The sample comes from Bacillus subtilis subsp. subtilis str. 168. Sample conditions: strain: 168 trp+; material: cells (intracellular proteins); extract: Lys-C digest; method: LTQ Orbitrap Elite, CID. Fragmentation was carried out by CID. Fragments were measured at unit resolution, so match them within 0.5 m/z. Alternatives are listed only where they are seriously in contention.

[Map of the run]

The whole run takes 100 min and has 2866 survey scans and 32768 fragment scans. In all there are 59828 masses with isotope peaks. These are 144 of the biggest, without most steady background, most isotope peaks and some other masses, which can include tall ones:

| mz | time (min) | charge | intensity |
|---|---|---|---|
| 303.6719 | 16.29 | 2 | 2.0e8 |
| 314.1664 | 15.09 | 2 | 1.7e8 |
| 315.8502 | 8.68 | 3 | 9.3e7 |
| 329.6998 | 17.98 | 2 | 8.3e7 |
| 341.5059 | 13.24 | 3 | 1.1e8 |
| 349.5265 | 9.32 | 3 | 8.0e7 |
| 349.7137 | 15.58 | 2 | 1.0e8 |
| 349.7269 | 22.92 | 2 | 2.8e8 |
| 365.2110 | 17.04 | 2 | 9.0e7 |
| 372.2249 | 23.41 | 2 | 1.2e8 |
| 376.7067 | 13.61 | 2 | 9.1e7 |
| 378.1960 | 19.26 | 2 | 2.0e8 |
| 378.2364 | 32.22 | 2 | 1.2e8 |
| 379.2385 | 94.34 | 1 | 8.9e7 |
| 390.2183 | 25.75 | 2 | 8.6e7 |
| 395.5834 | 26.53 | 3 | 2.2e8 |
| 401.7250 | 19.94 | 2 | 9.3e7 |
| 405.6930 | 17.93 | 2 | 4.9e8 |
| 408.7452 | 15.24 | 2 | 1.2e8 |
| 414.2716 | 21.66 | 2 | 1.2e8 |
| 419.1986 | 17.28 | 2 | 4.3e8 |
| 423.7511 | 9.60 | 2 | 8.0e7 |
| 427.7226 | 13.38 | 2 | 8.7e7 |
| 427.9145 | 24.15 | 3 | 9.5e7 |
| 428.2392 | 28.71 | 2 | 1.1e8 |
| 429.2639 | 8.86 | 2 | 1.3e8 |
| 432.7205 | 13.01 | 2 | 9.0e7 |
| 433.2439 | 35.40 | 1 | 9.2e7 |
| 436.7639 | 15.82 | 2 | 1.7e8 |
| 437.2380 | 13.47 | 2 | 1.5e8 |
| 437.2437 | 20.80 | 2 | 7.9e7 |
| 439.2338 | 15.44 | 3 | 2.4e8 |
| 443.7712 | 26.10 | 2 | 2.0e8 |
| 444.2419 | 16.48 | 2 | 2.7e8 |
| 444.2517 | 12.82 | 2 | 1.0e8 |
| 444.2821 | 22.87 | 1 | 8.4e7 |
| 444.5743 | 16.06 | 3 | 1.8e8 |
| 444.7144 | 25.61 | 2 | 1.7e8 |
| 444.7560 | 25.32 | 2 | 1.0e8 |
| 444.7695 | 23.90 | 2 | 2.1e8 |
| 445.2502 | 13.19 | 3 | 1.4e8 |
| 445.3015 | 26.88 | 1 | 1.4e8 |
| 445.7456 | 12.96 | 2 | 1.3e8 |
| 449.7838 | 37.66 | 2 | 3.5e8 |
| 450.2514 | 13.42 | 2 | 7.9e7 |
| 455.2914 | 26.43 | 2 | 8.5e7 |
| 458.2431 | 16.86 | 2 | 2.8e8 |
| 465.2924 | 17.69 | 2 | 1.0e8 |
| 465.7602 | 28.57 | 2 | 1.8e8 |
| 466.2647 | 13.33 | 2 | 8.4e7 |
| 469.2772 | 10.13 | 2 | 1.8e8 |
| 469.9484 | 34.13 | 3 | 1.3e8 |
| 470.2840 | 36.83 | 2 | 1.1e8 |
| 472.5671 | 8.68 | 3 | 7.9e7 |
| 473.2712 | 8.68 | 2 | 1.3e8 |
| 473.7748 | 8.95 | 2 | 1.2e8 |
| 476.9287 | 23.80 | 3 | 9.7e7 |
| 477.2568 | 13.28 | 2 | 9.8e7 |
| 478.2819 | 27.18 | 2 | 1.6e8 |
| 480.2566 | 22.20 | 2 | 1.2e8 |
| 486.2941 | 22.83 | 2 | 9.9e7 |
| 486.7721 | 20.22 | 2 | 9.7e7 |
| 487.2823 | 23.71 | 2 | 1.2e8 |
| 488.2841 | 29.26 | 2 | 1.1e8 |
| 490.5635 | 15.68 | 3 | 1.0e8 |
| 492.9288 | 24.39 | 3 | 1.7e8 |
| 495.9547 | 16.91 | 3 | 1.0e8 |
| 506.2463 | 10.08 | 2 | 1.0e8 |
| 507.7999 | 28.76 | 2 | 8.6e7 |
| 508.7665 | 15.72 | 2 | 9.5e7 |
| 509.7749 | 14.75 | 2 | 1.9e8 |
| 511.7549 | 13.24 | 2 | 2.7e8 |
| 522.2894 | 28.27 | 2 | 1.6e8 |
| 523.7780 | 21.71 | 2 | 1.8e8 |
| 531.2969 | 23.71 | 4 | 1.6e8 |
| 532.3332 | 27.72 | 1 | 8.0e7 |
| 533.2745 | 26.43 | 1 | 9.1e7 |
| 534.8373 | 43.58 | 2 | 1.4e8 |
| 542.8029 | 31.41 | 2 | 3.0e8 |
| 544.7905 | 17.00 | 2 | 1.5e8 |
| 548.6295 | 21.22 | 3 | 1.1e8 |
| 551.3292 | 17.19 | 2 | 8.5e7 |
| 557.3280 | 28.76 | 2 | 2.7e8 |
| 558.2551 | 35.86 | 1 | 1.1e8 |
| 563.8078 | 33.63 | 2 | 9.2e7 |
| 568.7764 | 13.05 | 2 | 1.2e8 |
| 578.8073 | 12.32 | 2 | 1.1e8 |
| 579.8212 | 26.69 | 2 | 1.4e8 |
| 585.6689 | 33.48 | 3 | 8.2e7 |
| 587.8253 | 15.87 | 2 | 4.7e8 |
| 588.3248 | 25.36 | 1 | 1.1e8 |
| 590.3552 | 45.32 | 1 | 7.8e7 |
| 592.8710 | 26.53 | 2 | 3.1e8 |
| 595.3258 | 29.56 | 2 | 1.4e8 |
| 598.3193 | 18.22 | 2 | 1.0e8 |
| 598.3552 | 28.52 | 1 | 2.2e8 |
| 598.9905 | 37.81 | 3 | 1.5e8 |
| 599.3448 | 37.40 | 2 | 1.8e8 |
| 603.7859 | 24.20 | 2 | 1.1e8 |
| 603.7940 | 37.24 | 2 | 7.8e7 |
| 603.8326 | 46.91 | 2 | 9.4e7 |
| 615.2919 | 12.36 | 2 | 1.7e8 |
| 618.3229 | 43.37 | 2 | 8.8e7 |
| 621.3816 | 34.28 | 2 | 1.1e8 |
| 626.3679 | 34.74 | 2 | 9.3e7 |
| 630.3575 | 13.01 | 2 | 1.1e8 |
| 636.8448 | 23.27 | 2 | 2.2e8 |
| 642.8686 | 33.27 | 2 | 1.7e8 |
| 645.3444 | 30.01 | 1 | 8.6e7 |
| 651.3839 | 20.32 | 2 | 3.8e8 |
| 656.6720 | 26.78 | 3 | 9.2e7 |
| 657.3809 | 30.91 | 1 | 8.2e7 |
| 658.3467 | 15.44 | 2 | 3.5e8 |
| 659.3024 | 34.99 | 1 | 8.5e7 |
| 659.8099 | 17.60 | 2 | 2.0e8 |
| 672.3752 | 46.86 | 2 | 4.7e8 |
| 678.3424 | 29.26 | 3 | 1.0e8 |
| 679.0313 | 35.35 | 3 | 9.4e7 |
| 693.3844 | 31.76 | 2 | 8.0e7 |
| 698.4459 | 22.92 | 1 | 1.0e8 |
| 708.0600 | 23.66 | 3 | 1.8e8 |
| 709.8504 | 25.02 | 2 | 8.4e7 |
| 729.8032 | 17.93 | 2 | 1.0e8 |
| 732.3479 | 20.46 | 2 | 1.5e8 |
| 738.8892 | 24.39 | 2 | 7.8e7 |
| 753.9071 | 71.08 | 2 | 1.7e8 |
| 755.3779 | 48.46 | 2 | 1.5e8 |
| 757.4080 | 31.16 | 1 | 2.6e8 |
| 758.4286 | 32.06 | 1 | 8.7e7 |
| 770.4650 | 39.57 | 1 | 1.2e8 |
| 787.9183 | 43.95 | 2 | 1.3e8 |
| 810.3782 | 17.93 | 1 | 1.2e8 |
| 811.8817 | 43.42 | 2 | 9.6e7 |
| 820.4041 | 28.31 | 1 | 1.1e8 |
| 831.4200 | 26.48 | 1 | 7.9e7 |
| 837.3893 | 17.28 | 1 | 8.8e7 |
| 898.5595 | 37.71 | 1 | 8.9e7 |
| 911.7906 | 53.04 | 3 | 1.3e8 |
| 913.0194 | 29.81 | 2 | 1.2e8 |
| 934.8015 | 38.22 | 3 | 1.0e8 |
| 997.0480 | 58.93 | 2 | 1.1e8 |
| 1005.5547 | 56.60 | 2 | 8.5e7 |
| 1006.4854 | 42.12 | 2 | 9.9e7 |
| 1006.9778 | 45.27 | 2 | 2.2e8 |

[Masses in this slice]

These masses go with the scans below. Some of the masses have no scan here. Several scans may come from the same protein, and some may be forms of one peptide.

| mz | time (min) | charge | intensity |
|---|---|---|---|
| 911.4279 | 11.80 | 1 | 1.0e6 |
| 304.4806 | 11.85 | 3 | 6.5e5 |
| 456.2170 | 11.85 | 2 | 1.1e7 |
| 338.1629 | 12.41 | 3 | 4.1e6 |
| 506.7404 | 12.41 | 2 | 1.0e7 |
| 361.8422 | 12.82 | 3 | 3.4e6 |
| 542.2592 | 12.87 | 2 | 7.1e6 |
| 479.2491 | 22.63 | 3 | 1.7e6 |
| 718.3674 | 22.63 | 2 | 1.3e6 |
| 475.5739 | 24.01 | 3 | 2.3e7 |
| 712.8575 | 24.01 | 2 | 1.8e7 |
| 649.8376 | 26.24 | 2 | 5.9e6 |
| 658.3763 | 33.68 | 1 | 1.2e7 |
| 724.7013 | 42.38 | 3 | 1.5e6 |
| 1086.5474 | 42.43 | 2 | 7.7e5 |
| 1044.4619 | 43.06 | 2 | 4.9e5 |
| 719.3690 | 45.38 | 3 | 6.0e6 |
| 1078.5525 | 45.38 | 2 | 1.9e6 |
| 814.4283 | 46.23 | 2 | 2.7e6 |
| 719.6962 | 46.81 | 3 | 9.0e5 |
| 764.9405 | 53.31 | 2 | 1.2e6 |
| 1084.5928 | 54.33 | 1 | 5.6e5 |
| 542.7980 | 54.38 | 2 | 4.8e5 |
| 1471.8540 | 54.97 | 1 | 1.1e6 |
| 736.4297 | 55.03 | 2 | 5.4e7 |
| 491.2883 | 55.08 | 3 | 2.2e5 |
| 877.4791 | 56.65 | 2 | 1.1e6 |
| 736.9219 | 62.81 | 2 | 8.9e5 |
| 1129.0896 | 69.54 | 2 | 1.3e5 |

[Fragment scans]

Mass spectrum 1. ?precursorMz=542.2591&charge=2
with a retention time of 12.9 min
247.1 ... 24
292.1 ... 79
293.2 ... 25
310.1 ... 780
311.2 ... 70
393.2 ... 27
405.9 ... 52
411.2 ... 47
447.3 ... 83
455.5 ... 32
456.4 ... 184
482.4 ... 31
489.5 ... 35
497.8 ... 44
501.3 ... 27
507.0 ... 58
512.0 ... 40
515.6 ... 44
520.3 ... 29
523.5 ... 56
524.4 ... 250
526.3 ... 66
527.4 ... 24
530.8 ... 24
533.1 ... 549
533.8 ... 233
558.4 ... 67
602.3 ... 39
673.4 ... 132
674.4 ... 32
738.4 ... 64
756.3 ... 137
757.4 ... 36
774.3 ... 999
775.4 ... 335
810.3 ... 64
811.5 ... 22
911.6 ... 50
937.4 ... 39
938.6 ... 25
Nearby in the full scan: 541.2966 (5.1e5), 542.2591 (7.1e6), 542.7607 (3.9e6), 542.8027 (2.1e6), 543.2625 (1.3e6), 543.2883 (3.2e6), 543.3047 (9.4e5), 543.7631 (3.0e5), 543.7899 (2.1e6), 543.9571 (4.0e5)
Possible peptides:
1. ATTHFTDYK (99%)
From: Pyridoxal 5'-phosphate synthase subunit PdxS (pdxS, P37527)
Annotated peaks: y2-H2O 292.1, y2 310.1, b4-H2O 393.2, y6++ 405.9, b4 411.2, y7-H2O++ 447.3, y7++ 456.4, y4 526.3, y4 isotope 527.4, prec-H2O++ 533.1, b5 558.4, y5 673.4, y5 isotope 674.4, b7-H2O 756.3, b7-H2O isotope 757.4, b7 774.3, b7 isotope 775.4, y6 810.3, y6 isotope 811.5, y7 911.6, b8 937.4, b8 isotope 938.6

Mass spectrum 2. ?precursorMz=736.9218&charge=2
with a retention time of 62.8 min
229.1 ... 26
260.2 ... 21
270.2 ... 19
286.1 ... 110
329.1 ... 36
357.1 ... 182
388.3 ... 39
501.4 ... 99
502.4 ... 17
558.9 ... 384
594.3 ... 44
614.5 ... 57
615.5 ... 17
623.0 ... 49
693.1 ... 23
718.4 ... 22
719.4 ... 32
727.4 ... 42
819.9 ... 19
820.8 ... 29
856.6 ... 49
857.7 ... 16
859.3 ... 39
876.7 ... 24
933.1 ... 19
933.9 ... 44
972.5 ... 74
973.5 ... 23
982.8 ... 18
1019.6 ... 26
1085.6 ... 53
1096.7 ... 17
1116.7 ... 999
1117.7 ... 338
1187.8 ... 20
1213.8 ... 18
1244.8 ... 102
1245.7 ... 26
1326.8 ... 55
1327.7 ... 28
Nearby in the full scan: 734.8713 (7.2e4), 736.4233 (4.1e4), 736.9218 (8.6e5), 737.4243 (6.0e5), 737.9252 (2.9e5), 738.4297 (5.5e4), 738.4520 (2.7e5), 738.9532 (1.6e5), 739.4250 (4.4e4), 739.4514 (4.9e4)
Possible peptides:
1. N(deam)LGAPYELLLQIK (98%)
From: Pyridoxal 5'-phosphate synthase subunit PdxS (pdxS, P37527)
Annotated peaks: b2 229.1, y2 260.2, b3 286.1, a4 329.1, b4 357.1, y3 388.3, y4 501.4, y4 isotope 502.4, y9++ 558.9, y10++ 594.3, y5 614.5, y5 isotope 615.5, y11++ 623.0, a7 718.4, y7 856.6, y7 isotope 857.7, b8 859.3, b9 972.5, b9 isotope 973.5, y8 1019.6, b10 1085.6, y9 1116.7, y9 isotope 1117.7, y10 1187.8, b11 1213.8, y11 1244.8, y11 isotope 1245.7, b12 1326.8, b12 isotope 1327.7

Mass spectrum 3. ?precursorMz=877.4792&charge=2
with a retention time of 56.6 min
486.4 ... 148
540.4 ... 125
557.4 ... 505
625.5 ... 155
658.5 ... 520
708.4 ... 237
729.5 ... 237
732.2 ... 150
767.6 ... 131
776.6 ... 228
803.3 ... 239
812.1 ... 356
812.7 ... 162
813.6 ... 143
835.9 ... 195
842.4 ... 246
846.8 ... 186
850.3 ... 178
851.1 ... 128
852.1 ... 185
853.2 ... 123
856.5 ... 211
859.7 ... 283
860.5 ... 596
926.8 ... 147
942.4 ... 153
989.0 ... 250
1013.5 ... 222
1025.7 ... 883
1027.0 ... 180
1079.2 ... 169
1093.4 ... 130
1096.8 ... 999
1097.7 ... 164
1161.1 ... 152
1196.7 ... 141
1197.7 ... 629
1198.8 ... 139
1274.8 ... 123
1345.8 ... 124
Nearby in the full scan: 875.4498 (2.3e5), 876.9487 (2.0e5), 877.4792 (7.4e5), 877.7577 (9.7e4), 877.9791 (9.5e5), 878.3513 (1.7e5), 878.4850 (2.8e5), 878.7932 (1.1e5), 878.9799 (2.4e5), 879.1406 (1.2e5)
Possible peptides:
1. LPVVNFAAGGVATPADAAL (90%)
From: Pyridoxal 5'-phosphate synthase subunit PdxS (pdxS, P37527)
Annotated peaks: y6 557.4, y7 658.5, y8 729.5, b8 812.7, b10 926.8, y11 942.4, y12 1013.5, b11 1025.7, b12 1096.8, b12 isotope 1097.7, b13 1197.7, b13 isotope 1198.8, y15 1345.8

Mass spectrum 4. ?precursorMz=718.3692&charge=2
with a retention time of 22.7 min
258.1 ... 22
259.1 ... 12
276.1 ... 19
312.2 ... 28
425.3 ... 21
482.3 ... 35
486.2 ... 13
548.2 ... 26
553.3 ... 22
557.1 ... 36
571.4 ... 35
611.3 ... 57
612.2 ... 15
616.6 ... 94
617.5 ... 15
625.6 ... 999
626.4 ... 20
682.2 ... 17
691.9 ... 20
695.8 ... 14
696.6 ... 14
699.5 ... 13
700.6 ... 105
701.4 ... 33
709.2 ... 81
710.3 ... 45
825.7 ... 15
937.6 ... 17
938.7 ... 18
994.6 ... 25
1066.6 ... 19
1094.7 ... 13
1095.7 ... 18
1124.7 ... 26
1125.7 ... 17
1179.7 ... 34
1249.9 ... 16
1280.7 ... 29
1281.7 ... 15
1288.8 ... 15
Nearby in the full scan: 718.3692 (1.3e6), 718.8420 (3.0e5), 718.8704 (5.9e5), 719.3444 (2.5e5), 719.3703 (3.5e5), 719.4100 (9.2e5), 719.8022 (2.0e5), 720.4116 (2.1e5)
Possible peptides:
1. GEPGTGNIVEAVRH (99%)
From: Pyridoxal 5'-phosphate synthase subunit PdxS (pdxS, P37527)
Annotated peaks: y2 312.2, y4 482.3, y5 611.3, y5 isotope 612.2, y12-H2O++ 616.6, y12++ 625.6, y9 994.6, b12 1124.7, b12 isotope 1125.7, b13 1280.7, b13 isotope 1281.7

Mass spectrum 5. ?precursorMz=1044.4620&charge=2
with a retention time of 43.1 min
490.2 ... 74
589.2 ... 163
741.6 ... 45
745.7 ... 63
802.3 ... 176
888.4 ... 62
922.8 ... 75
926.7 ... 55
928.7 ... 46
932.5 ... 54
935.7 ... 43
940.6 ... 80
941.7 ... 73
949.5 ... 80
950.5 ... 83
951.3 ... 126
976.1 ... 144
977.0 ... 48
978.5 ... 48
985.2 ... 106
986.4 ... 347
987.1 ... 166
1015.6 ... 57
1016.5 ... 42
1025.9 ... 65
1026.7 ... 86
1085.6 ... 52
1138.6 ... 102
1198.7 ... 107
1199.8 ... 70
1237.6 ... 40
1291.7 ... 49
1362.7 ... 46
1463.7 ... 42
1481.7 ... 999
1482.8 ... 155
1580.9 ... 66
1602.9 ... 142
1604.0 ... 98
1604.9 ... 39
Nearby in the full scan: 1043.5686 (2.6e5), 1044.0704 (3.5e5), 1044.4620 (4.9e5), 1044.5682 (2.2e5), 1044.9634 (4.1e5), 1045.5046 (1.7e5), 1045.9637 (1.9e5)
Possible peptides:
1. NEYTVPFVC(cam)GC(cam)RDLGEAT (99%)
From: Pyridoxal 5'-phosphate synthase subunit PdxS (pdxS, P37527)
Annotated peaks: b5-H2O 589.2, y13++ 741.6, b8-H2O 932.5, b16++ 949.5, b8 950.5, b17-H2O++ 976.1, y9 978.5, b17++ 985.2, y10 1138.6, y11 1237.6, y13-H2O 1463.7, y13 1481.7, y13 isotope 1482.8

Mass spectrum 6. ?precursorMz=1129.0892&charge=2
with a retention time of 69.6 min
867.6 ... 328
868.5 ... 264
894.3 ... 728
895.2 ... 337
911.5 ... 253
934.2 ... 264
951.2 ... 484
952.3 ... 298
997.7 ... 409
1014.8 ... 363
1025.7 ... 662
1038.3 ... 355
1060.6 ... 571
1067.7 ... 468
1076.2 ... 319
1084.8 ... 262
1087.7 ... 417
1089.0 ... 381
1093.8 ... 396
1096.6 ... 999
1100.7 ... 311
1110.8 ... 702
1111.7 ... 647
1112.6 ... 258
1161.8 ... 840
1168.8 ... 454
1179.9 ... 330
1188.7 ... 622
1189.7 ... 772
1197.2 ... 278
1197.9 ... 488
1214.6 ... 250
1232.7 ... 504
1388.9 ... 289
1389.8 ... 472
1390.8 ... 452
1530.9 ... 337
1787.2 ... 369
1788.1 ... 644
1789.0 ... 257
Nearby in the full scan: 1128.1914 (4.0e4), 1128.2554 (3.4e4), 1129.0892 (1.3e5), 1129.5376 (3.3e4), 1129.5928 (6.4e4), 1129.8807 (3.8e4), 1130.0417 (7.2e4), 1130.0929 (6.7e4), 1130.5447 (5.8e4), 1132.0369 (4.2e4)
Relative to scan 3, the neutral mass is about 503.22 Da heavier. The peaks in common include scan 3's b11, b12 and b13. Shifted by that mass: that scan's y6 to 1060.6 (y10 here), y7 to 1161.8 (y11 here), y8 to 1232.7 (y12 here).
Possible peptides:
1. LPVVNFAAGGVATPADAALMMQL (60%)
From: Pyridoxal 5'-phosphate synthase subunit PdxS (pdxS, P37527), if the peptide is right
Annotated peaks: b11 1025.7, y10 1060.6, b12 1096.6, y11 1161.8, b13 1197.9, y12-H2O 1214.6, y12 1232.7, y14 1388.9

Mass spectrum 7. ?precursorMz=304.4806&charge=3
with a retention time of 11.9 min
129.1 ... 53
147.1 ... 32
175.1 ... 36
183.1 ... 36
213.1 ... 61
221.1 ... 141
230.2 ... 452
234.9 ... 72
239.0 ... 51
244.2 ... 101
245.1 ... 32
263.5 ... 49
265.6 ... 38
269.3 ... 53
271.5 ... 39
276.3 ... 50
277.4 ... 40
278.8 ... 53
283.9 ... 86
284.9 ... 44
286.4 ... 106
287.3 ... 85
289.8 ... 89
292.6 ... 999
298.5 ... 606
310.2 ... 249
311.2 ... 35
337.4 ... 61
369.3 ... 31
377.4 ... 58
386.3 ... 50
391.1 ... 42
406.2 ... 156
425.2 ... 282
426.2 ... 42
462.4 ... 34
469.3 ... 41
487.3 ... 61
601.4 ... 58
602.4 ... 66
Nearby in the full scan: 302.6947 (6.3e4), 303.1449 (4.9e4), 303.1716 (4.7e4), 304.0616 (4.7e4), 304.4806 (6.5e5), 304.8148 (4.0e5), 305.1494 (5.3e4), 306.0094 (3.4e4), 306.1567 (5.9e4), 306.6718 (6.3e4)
Relative to scan 1, this peptide measures about 172.08 Da lighter. The peaks in common include scan 1's y2. Moved by the same mass: that scan's b4 to 239.0 (b2 here), b5 to 386.3 (b3 here), b7 to 602.4 (b5 here).
Possible peptides:
1. THFTDYK (98%)
From: Pyridoxal 5'-phosphate synthase subunit PdxS (pdxS, P37527)
Annotated peaks: y1 147.1, b2-H2O 221.1, b2 239.0, b4++ 244.2, b5-H2O++ 292.6, prec-H2O+++ 298.5, y2 310.2, y5++ 337.4, b3 386.3, y3 425.2, y3 isotope 426.2, b4 487.3, b5 602.4

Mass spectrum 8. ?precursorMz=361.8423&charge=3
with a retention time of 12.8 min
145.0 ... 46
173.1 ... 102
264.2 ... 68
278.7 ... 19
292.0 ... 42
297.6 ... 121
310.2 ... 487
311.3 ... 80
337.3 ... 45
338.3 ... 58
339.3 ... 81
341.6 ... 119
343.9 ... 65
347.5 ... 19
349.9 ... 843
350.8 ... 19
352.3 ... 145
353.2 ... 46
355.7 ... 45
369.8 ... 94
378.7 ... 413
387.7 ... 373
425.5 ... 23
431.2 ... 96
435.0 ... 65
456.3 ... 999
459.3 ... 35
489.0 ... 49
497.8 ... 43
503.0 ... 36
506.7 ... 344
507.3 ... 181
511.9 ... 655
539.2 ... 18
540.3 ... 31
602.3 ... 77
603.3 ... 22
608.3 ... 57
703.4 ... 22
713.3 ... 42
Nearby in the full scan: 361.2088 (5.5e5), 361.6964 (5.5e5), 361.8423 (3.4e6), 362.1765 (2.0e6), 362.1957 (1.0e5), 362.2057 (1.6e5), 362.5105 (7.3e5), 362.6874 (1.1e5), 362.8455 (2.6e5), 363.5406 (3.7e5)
Possible peptides:
1. ATTHFTDYK (95%)
From: Pyridoxal 5'-phosphate synthase subunit PdxS (pdxS, P37527)
Annotated peaks: a2 145.0, b2 173.1, y2 310.2, y5++ 337.3, b7-H2O++ 378.7, b7++ 387.7, y7++ 456.3, y8++ 506.7, b5-H2O 540.3

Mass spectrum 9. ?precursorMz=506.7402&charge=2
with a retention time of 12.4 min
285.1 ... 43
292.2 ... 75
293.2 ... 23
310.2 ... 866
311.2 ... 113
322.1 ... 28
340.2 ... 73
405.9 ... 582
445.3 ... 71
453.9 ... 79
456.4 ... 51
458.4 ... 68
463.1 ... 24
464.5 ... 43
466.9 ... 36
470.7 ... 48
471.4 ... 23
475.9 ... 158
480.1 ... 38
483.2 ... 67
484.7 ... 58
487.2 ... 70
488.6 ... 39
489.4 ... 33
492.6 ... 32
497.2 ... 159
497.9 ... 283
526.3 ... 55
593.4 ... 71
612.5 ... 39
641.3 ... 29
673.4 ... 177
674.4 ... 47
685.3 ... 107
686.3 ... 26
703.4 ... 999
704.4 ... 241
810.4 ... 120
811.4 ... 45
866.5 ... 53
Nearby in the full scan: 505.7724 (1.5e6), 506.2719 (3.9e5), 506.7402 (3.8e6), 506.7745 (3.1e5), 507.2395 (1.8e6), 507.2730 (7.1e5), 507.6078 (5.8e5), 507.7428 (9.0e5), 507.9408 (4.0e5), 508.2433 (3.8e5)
Compared with scan 1, this peptide measures about 71.04 Da lighter. Shared peaks include scan 1's y2, y4, y5, y6, y6++ and y7++. Shifted by that mass: scan 1's b4 to 340.2 (b3 here), b5 to 487.2 (b4 here), b7 to 703.4 (b6 here), b8 to 866.5 (b7 here).
Possible peptides:
1. TTHFTDYK (99%)
From: Pyridoxal 5'-phosphate synthase subunit PdxS (pdxS, P37527)
Annotated peaks: y2-H2O 292.2, y2 310.2, b3 340.2, y6++ 405.9, y7++ 456.4, b4 487.2, prec-H2O++ 497.9, y4 526.3, y5 673.4, y5 isotope 674.4, b6-H2O 685.3, b6-H2O isotope 686.3, b6 703.4, b6 isotope 704.4, y6 810.4, y6 isotope 811.4, b7 866.5

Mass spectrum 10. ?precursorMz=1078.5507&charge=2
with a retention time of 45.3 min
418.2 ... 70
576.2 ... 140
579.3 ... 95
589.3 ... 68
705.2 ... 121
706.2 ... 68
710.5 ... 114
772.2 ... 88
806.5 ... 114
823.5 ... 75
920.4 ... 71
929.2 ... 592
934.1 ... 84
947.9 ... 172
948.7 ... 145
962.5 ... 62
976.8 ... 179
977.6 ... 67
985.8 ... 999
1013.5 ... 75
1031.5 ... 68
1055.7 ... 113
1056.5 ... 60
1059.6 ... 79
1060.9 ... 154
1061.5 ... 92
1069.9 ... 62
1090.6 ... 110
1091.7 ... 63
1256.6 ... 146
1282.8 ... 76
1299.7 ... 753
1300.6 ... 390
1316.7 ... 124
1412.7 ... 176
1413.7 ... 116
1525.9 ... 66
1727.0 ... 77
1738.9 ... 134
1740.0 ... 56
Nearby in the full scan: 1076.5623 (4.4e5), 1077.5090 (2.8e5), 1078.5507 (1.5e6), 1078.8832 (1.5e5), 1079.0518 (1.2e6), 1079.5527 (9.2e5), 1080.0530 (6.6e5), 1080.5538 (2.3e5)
Possible peptides:
1. GIEISNLLPEQRMQERGW (99%)
From: Pyridoxal 5'-phosphate synthase subunit PdxS (pdxS, P37527)
Annotated peaks: y3 418.2, b7-NH3 710.5, y12++ 772.2, y6 806.5, b8-NH3 823.5, y15++ 929.2, b16++ 947.9, y7 962.5, b17++ 976.8, prec-H2O++ 1069.9, y8 1090.6, y8 isotope 1091.7, y10-NH3 1299.7, y10-NH3 isotope 1300.6, y10 1316.7, y11-NH3 1412.7, y11-NH3 isotope 1413.7, y12-NH3 1525.9, y14-NH3 1727.0, b15 1738.9, b15 isotope 1740.0

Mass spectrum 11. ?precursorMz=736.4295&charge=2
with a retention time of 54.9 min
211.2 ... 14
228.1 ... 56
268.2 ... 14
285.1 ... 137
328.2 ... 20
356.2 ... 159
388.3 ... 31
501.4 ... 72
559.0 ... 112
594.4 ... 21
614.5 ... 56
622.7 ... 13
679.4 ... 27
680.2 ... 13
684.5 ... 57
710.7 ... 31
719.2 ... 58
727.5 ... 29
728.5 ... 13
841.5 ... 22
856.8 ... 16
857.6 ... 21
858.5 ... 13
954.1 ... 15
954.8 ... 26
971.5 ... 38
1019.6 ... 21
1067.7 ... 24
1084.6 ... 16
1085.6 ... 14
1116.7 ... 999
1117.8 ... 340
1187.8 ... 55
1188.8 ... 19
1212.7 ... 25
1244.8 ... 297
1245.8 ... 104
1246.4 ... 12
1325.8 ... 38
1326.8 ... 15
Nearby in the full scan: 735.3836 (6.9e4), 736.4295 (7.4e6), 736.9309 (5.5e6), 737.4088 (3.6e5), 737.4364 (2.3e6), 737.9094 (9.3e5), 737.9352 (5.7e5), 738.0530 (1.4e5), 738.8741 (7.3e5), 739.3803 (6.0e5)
Against scan 2, this peptide measures about 0.98 Da lighter. The peaks in common include that scan's y4, y5, y8, y9, y9++, y10, y10++ and y11.
Possible peptides:
1. NLGAPYELLLQIK (99%)
From: Pyridoxal 5'-phosphate synthase subunit PdxS (pdxS, P37527)
Annotated peaks: b2-NH3 211.2, b2 228.1, b3-NH3 268.2, b3 285.1, a4 328.2, b4 356.2, y3 388.3, y4 501.4, y9++ 559.0, y10++ 594.4, y5 614.5, y12++ 679.4, y6-NH3 710.7, b8-NH3 841.5, b8 858.5, b9 971.5, y8 1019.6, b10-NH3 1067.7, b10 1084.6, b10 isotope 1085.6, y9 1116.7, y9 isotope 1117.8, y10 1187.8, y10 isotope 1188.8, b11 1212.7, y11 1244.8, y11 isotope 1245.8, b12 1325.8, b12 isotope 1326.8

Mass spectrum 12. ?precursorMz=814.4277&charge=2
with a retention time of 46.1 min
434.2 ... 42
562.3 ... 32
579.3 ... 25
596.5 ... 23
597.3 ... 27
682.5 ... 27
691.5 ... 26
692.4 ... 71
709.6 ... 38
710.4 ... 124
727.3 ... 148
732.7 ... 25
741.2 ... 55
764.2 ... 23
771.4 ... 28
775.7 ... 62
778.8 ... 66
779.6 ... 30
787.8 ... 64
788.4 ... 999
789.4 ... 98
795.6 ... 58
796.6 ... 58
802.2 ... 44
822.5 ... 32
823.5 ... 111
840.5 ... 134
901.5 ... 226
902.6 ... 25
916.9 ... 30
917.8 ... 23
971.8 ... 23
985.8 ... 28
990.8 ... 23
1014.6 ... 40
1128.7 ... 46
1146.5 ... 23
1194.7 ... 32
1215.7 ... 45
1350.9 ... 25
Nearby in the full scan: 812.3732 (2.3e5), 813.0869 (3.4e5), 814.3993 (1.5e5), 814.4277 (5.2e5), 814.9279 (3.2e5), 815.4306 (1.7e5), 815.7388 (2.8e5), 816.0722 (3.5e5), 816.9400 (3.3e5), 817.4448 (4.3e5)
Against scan 10, this peptide measures about 528.25 Da lighter. Moved by the same mass: scan 10's y7 to 434.2 (y3 here), y8 to 562.3 (y4 here), y10 to 788.4 (y6 here).
Possible peptides:
1. GIEISNLLPEQRMQ (99%)
From: Pyridoxal 5'-phosphate synthase subunit PdxS (pdxS, P37527)
Annotated peaks: y3 434.2, y4 562.3, b6-H2O 596.5, b6-NH3 597.3, y5 691.5, b7-H2O 709.6, b7-NH3 710.4, b7 727.3, y6-NH3 771.4, y6 788.4, y6 isotope 789.4, b8-H2O 822.5, b8-NH3 823.5, b8 840.5, y7 901.5, y7 isotope 902.6, y8 1014.6, y9 1128.7, b11 1194.7, y10 1215.7, b12 1350.9

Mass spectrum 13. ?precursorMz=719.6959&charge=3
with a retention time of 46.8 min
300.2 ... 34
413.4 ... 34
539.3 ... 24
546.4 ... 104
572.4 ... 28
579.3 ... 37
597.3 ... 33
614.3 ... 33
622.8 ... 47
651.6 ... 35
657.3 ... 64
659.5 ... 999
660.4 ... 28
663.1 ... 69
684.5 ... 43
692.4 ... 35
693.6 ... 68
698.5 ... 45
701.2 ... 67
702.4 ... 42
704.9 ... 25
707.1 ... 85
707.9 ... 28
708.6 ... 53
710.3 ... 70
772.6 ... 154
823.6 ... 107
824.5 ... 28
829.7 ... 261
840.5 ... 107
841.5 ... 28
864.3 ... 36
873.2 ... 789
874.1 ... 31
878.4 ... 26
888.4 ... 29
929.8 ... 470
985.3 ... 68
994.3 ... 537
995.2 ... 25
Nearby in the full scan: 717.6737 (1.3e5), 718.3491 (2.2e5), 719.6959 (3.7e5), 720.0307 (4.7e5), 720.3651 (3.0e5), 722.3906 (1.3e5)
Possible peptides:
1. GIEISNLLPEQ(deam)RMQERGW (60%)
2. GIEISNLLPEQRMQ(deam)ERGW (25%)
Positional isomers that this scan does not fully resolve.
From: Pyridoxal 5'-phosphate synthase subunit PdxS (pdxS, P37527)
Annotated peaks (first sequence): b3 300.2, b4 413.4, y8++ 546.4, b6-NH3 597.3, b6 614.3, y10++ 659.5, y11-H2O++ 707.1, y12++ 772.6, b8-NH3 823.6, b8-NH3 isotope 824.5, y13++ 829.7, b8 840.5, b8 isotope 841.5, y14++ 873.2, y15++ 929.8, y16++ 994.3

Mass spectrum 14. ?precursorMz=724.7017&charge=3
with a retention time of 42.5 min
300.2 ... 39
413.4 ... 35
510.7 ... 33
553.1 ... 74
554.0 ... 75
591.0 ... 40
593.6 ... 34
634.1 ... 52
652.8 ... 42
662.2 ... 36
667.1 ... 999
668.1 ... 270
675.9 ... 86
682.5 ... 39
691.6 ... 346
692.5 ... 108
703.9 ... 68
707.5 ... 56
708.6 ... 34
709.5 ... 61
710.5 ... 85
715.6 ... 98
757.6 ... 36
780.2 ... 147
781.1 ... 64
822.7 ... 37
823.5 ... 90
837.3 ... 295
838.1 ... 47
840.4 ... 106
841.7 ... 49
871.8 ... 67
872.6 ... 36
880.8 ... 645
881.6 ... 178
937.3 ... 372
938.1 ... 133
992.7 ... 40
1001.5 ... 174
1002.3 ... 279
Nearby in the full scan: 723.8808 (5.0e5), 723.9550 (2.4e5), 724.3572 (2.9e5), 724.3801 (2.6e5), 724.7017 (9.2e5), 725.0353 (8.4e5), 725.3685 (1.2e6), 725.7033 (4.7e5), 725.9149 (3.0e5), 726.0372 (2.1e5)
Possible peptides:
1. GIEISNLLPEQRM(ox)QERGW (90%)
2. GIEISNLLPEQRMQERGW(ox) (5%)
Positional isomers that this scan does not fully resolve.
From: Pyridoxal 5'-phosphate synthase subunit PdxS (pdxS, P37527)
Annotated peaks (first sequence): b3 300.2, b4 413.4, y10++ 667.1, b12++ 675.9, b7-H2O 709.5, b7-NH3 710.5, y12++ 780.2, b8-NH3 823.5, y13++ 837.3, b8 840.4, y14++ 880.8, y15++ 937.3, y16++ 1001.5

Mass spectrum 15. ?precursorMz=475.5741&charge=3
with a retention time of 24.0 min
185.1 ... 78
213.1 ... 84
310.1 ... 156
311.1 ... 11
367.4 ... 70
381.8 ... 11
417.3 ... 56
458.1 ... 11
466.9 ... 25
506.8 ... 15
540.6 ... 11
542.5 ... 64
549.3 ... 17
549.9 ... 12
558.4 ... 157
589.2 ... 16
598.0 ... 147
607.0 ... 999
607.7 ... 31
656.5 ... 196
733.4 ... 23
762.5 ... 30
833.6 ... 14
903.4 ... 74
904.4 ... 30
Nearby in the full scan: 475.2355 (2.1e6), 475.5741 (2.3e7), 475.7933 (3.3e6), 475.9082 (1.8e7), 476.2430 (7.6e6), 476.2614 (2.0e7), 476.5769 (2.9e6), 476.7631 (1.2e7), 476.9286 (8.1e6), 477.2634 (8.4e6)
Possible peptides:
1. IVEATTHFTDYK (90%)
From: Pyridoxal 5'-phosphate synthase subunit PdxS (pdxS, P37527)
Annotated peaks: a2 185.1, b2 213.1, y2 310.1, y9++ 542.5, b10++ 558.4, y10-H2O++ 598.0, y10++ 607.0, y11++ 656.5

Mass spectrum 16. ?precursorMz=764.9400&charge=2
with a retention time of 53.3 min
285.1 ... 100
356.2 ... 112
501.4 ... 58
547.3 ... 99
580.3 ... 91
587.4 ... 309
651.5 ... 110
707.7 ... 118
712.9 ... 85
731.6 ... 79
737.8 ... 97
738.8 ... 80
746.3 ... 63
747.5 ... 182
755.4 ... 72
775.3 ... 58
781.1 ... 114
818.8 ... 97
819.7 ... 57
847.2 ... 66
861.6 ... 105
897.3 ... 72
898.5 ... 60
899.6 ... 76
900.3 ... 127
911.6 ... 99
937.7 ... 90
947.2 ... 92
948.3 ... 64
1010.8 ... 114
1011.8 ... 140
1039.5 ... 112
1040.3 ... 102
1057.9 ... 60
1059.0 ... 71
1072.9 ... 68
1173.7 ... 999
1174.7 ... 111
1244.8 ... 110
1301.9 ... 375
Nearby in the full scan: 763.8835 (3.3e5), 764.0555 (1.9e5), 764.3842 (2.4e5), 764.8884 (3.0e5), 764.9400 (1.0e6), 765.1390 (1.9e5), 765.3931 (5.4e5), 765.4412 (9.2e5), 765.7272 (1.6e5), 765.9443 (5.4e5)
Possible peptides:
1. NLGAPYE(cam)LLLQIK (35%)
From: Pyridoxal 5'-phosphate synthase subunit PdxS (pdxS, P37527), if the peptide is right
Annotated peaks: b3 285.1, b4 356.2, y4 501.4, y9++ 587.4, y11++ 651.5, b8-H2O 897.3, y9 1173.7, y9 isotope 1174.7, y10 1244.8, y11 1301.9

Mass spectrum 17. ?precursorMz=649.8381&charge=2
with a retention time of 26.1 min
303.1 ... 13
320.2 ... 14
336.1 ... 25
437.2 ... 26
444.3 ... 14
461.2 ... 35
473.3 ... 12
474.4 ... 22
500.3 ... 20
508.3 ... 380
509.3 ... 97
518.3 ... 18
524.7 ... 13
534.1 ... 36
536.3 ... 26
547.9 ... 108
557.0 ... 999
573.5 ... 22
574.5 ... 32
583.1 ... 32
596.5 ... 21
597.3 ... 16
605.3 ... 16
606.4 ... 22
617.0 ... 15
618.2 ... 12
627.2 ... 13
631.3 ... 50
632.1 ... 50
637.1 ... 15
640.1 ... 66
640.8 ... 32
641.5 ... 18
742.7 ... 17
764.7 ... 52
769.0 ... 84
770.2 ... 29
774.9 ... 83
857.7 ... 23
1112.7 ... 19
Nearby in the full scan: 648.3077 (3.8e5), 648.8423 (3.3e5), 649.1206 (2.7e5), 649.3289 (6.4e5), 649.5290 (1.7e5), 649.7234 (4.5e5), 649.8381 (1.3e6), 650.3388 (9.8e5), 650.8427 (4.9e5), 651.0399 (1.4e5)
Compared with scan 4, this peptide measures about 137.06 Da lighter. Shifted by that mass, divided by the ion's charge: that scan's y5 to 474.4 (y4 here), y9 to 857.7 (y8 here), y12++ to 557.0 (y11++ here).
Possible peptides:
1. GEPGTGNIVEAVR (80%)
From: Pyridoxal 5'-phosphate synthase subunit PdxS (pdxS, P37527), if the peptide is right
Annotated peaks: y4 474.4, y10++ 508.3, y11-H2O++ 547.9, y11++ 557.0, y5 573.5, b7-NH3 596.5, y8 857.7

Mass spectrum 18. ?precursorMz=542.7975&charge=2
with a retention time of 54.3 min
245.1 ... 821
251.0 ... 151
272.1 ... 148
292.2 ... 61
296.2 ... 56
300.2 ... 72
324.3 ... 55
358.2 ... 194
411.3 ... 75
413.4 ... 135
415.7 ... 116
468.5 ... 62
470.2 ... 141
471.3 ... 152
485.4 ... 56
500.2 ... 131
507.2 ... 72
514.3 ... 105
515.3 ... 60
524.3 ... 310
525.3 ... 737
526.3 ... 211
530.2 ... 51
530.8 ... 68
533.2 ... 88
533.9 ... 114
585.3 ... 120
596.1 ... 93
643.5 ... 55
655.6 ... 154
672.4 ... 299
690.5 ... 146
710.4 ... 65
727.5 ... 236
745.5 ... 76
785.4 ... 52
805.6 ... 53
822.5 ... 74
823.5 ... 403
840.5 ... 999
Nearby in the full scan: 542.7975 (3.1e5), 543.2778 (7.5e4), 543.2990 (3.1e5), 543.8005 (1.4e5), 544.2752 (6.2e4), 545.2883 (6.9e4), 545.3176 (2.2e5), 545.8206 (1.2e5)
Against scan 12, the neutral mass is about 543.26 Da lighter. Recurring here: that scan's b7 and b8. Moved by the same mass: scan 12's y6 to 245.1 (y2 here), y7 to 358.2 (y3 here), y8 to 471.3 (y4 here), y9 to 585.3 (y5 here), y10 to 672.4 (y6 here).
Possible peptides:
1. GIEISNLLPE (99%)
From: Pyridoxal 5'-phosphate synthase subunit PdxS (pdxS, P37527)
Annotated peaks: y2 245.1, a3 272.1, b3 300.2, y3 358.2, b4 413.4, y4 471.3, b5 500.2, prec-H2O++ 533.9, y5 585.3, y6 672.4, b7-NH3 710.4, b7 727.5, y7 785.4, b8-H2O 822.5, b8-NH3 823.5, b8 840.5

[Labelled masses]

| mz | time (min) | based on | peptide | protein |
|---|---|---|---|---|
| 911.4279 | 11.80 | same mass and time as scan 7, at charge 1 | THFTDYK | pdxS |
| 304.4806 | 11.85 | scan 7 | THFTDYK | pdxS |
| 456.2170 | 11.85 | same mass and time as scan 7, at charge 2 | THFTDYK | pdxS |
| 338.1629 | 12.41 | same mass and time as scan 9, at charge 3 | TTHFTDYK | pdxS |
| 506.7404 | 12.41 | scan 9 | TTHFTDYK | pdxS |
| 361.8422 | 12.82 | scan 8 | ATTHFTDYK | pdxS |
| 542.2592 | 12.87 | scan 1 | ATTHFTDYK | pdxS |
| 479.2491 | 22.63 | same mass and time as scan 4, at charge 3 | GEPGTGNIVEAVRH | pdxS |
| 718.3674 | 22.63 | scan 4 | GEPGTGNIVEAVRH | pdxS |
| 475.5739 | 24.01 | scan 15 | IVEATTHFTDYK | pdxS |
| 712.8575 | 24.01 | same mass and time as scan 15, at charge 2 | IVEATTHFTDYK | pdxS |
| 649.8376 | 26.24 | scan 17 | GEPGTGNIVEAVR (uncertain) | pdxS, if the peptide is right |
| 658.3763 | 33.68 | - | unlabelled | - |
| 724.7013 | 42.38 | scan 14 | GIEISNLLPEQRM(ox)QERGW (site uncertain) | pdxS |
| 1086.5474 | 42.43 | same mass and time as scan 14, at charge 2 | GIEISNLLPEQRM(ox)QERGW (site uncertain) | pdxS |
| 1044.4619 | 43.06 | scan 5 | NEYTVPFVC(cam)GC(cam)RDLGEAT | pdxS |
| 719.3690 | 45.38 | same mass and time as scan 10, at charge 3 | GIEISNLLPEQRMQERGW | pdxS |
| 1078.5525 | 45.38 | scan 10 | GIEISNLLPEQRMQERGW | pdxS |
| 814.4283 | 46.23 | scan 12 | GIEISNLLPEQRMQ | pdxS |
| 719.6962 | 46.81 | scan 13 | GIEISNLLPEQ(deam)RMQERGW (site uncertain) | pdxS |
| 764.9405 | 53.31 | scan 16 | NLGAPYE(cam)LLLQIK (only a guess) | pdxS, if the peptide is right |
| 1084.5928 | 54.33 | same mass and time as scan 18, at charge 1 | GIEISNLLPE | pdxS |
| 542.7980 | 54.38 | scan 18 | GIEISNLLPE | pdxS |
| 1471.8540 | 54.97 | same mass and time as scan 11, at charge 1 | NLGAPYELLLQIK | pdxS |
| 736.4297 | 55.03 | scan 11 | NLGAPYELLLQIK | pdxS |
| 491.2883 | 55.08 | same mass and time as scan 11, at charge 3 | NLGAPYELLLQIK | pdxS |
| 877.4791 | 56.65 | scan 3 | LPVVNFAAGGVATPADAAL | pdxS |
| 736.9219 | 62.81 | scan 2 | N(deam)LGAPYELLLQIK | pdxS |
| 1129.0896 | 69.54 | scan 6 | LPVVNFAAGGVATPADAALMMQL (uncertain) | pdxS, if the peptide is right |

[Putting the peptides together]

- Scans 1, 2, 3, 4, 5, 7, 8, 9, 10, 11, 12, 13, 14, 15 and 18: 11 peptides of Pyridoxal 5'-phosphate synthase subunit PdxS (pdxS, P37527). These scans cover residues 119-136, 150-163, 188-200, 205-223, 251-262 and 277-294 of its 294 residues. Scans 6, 16 and 17 may belong here too.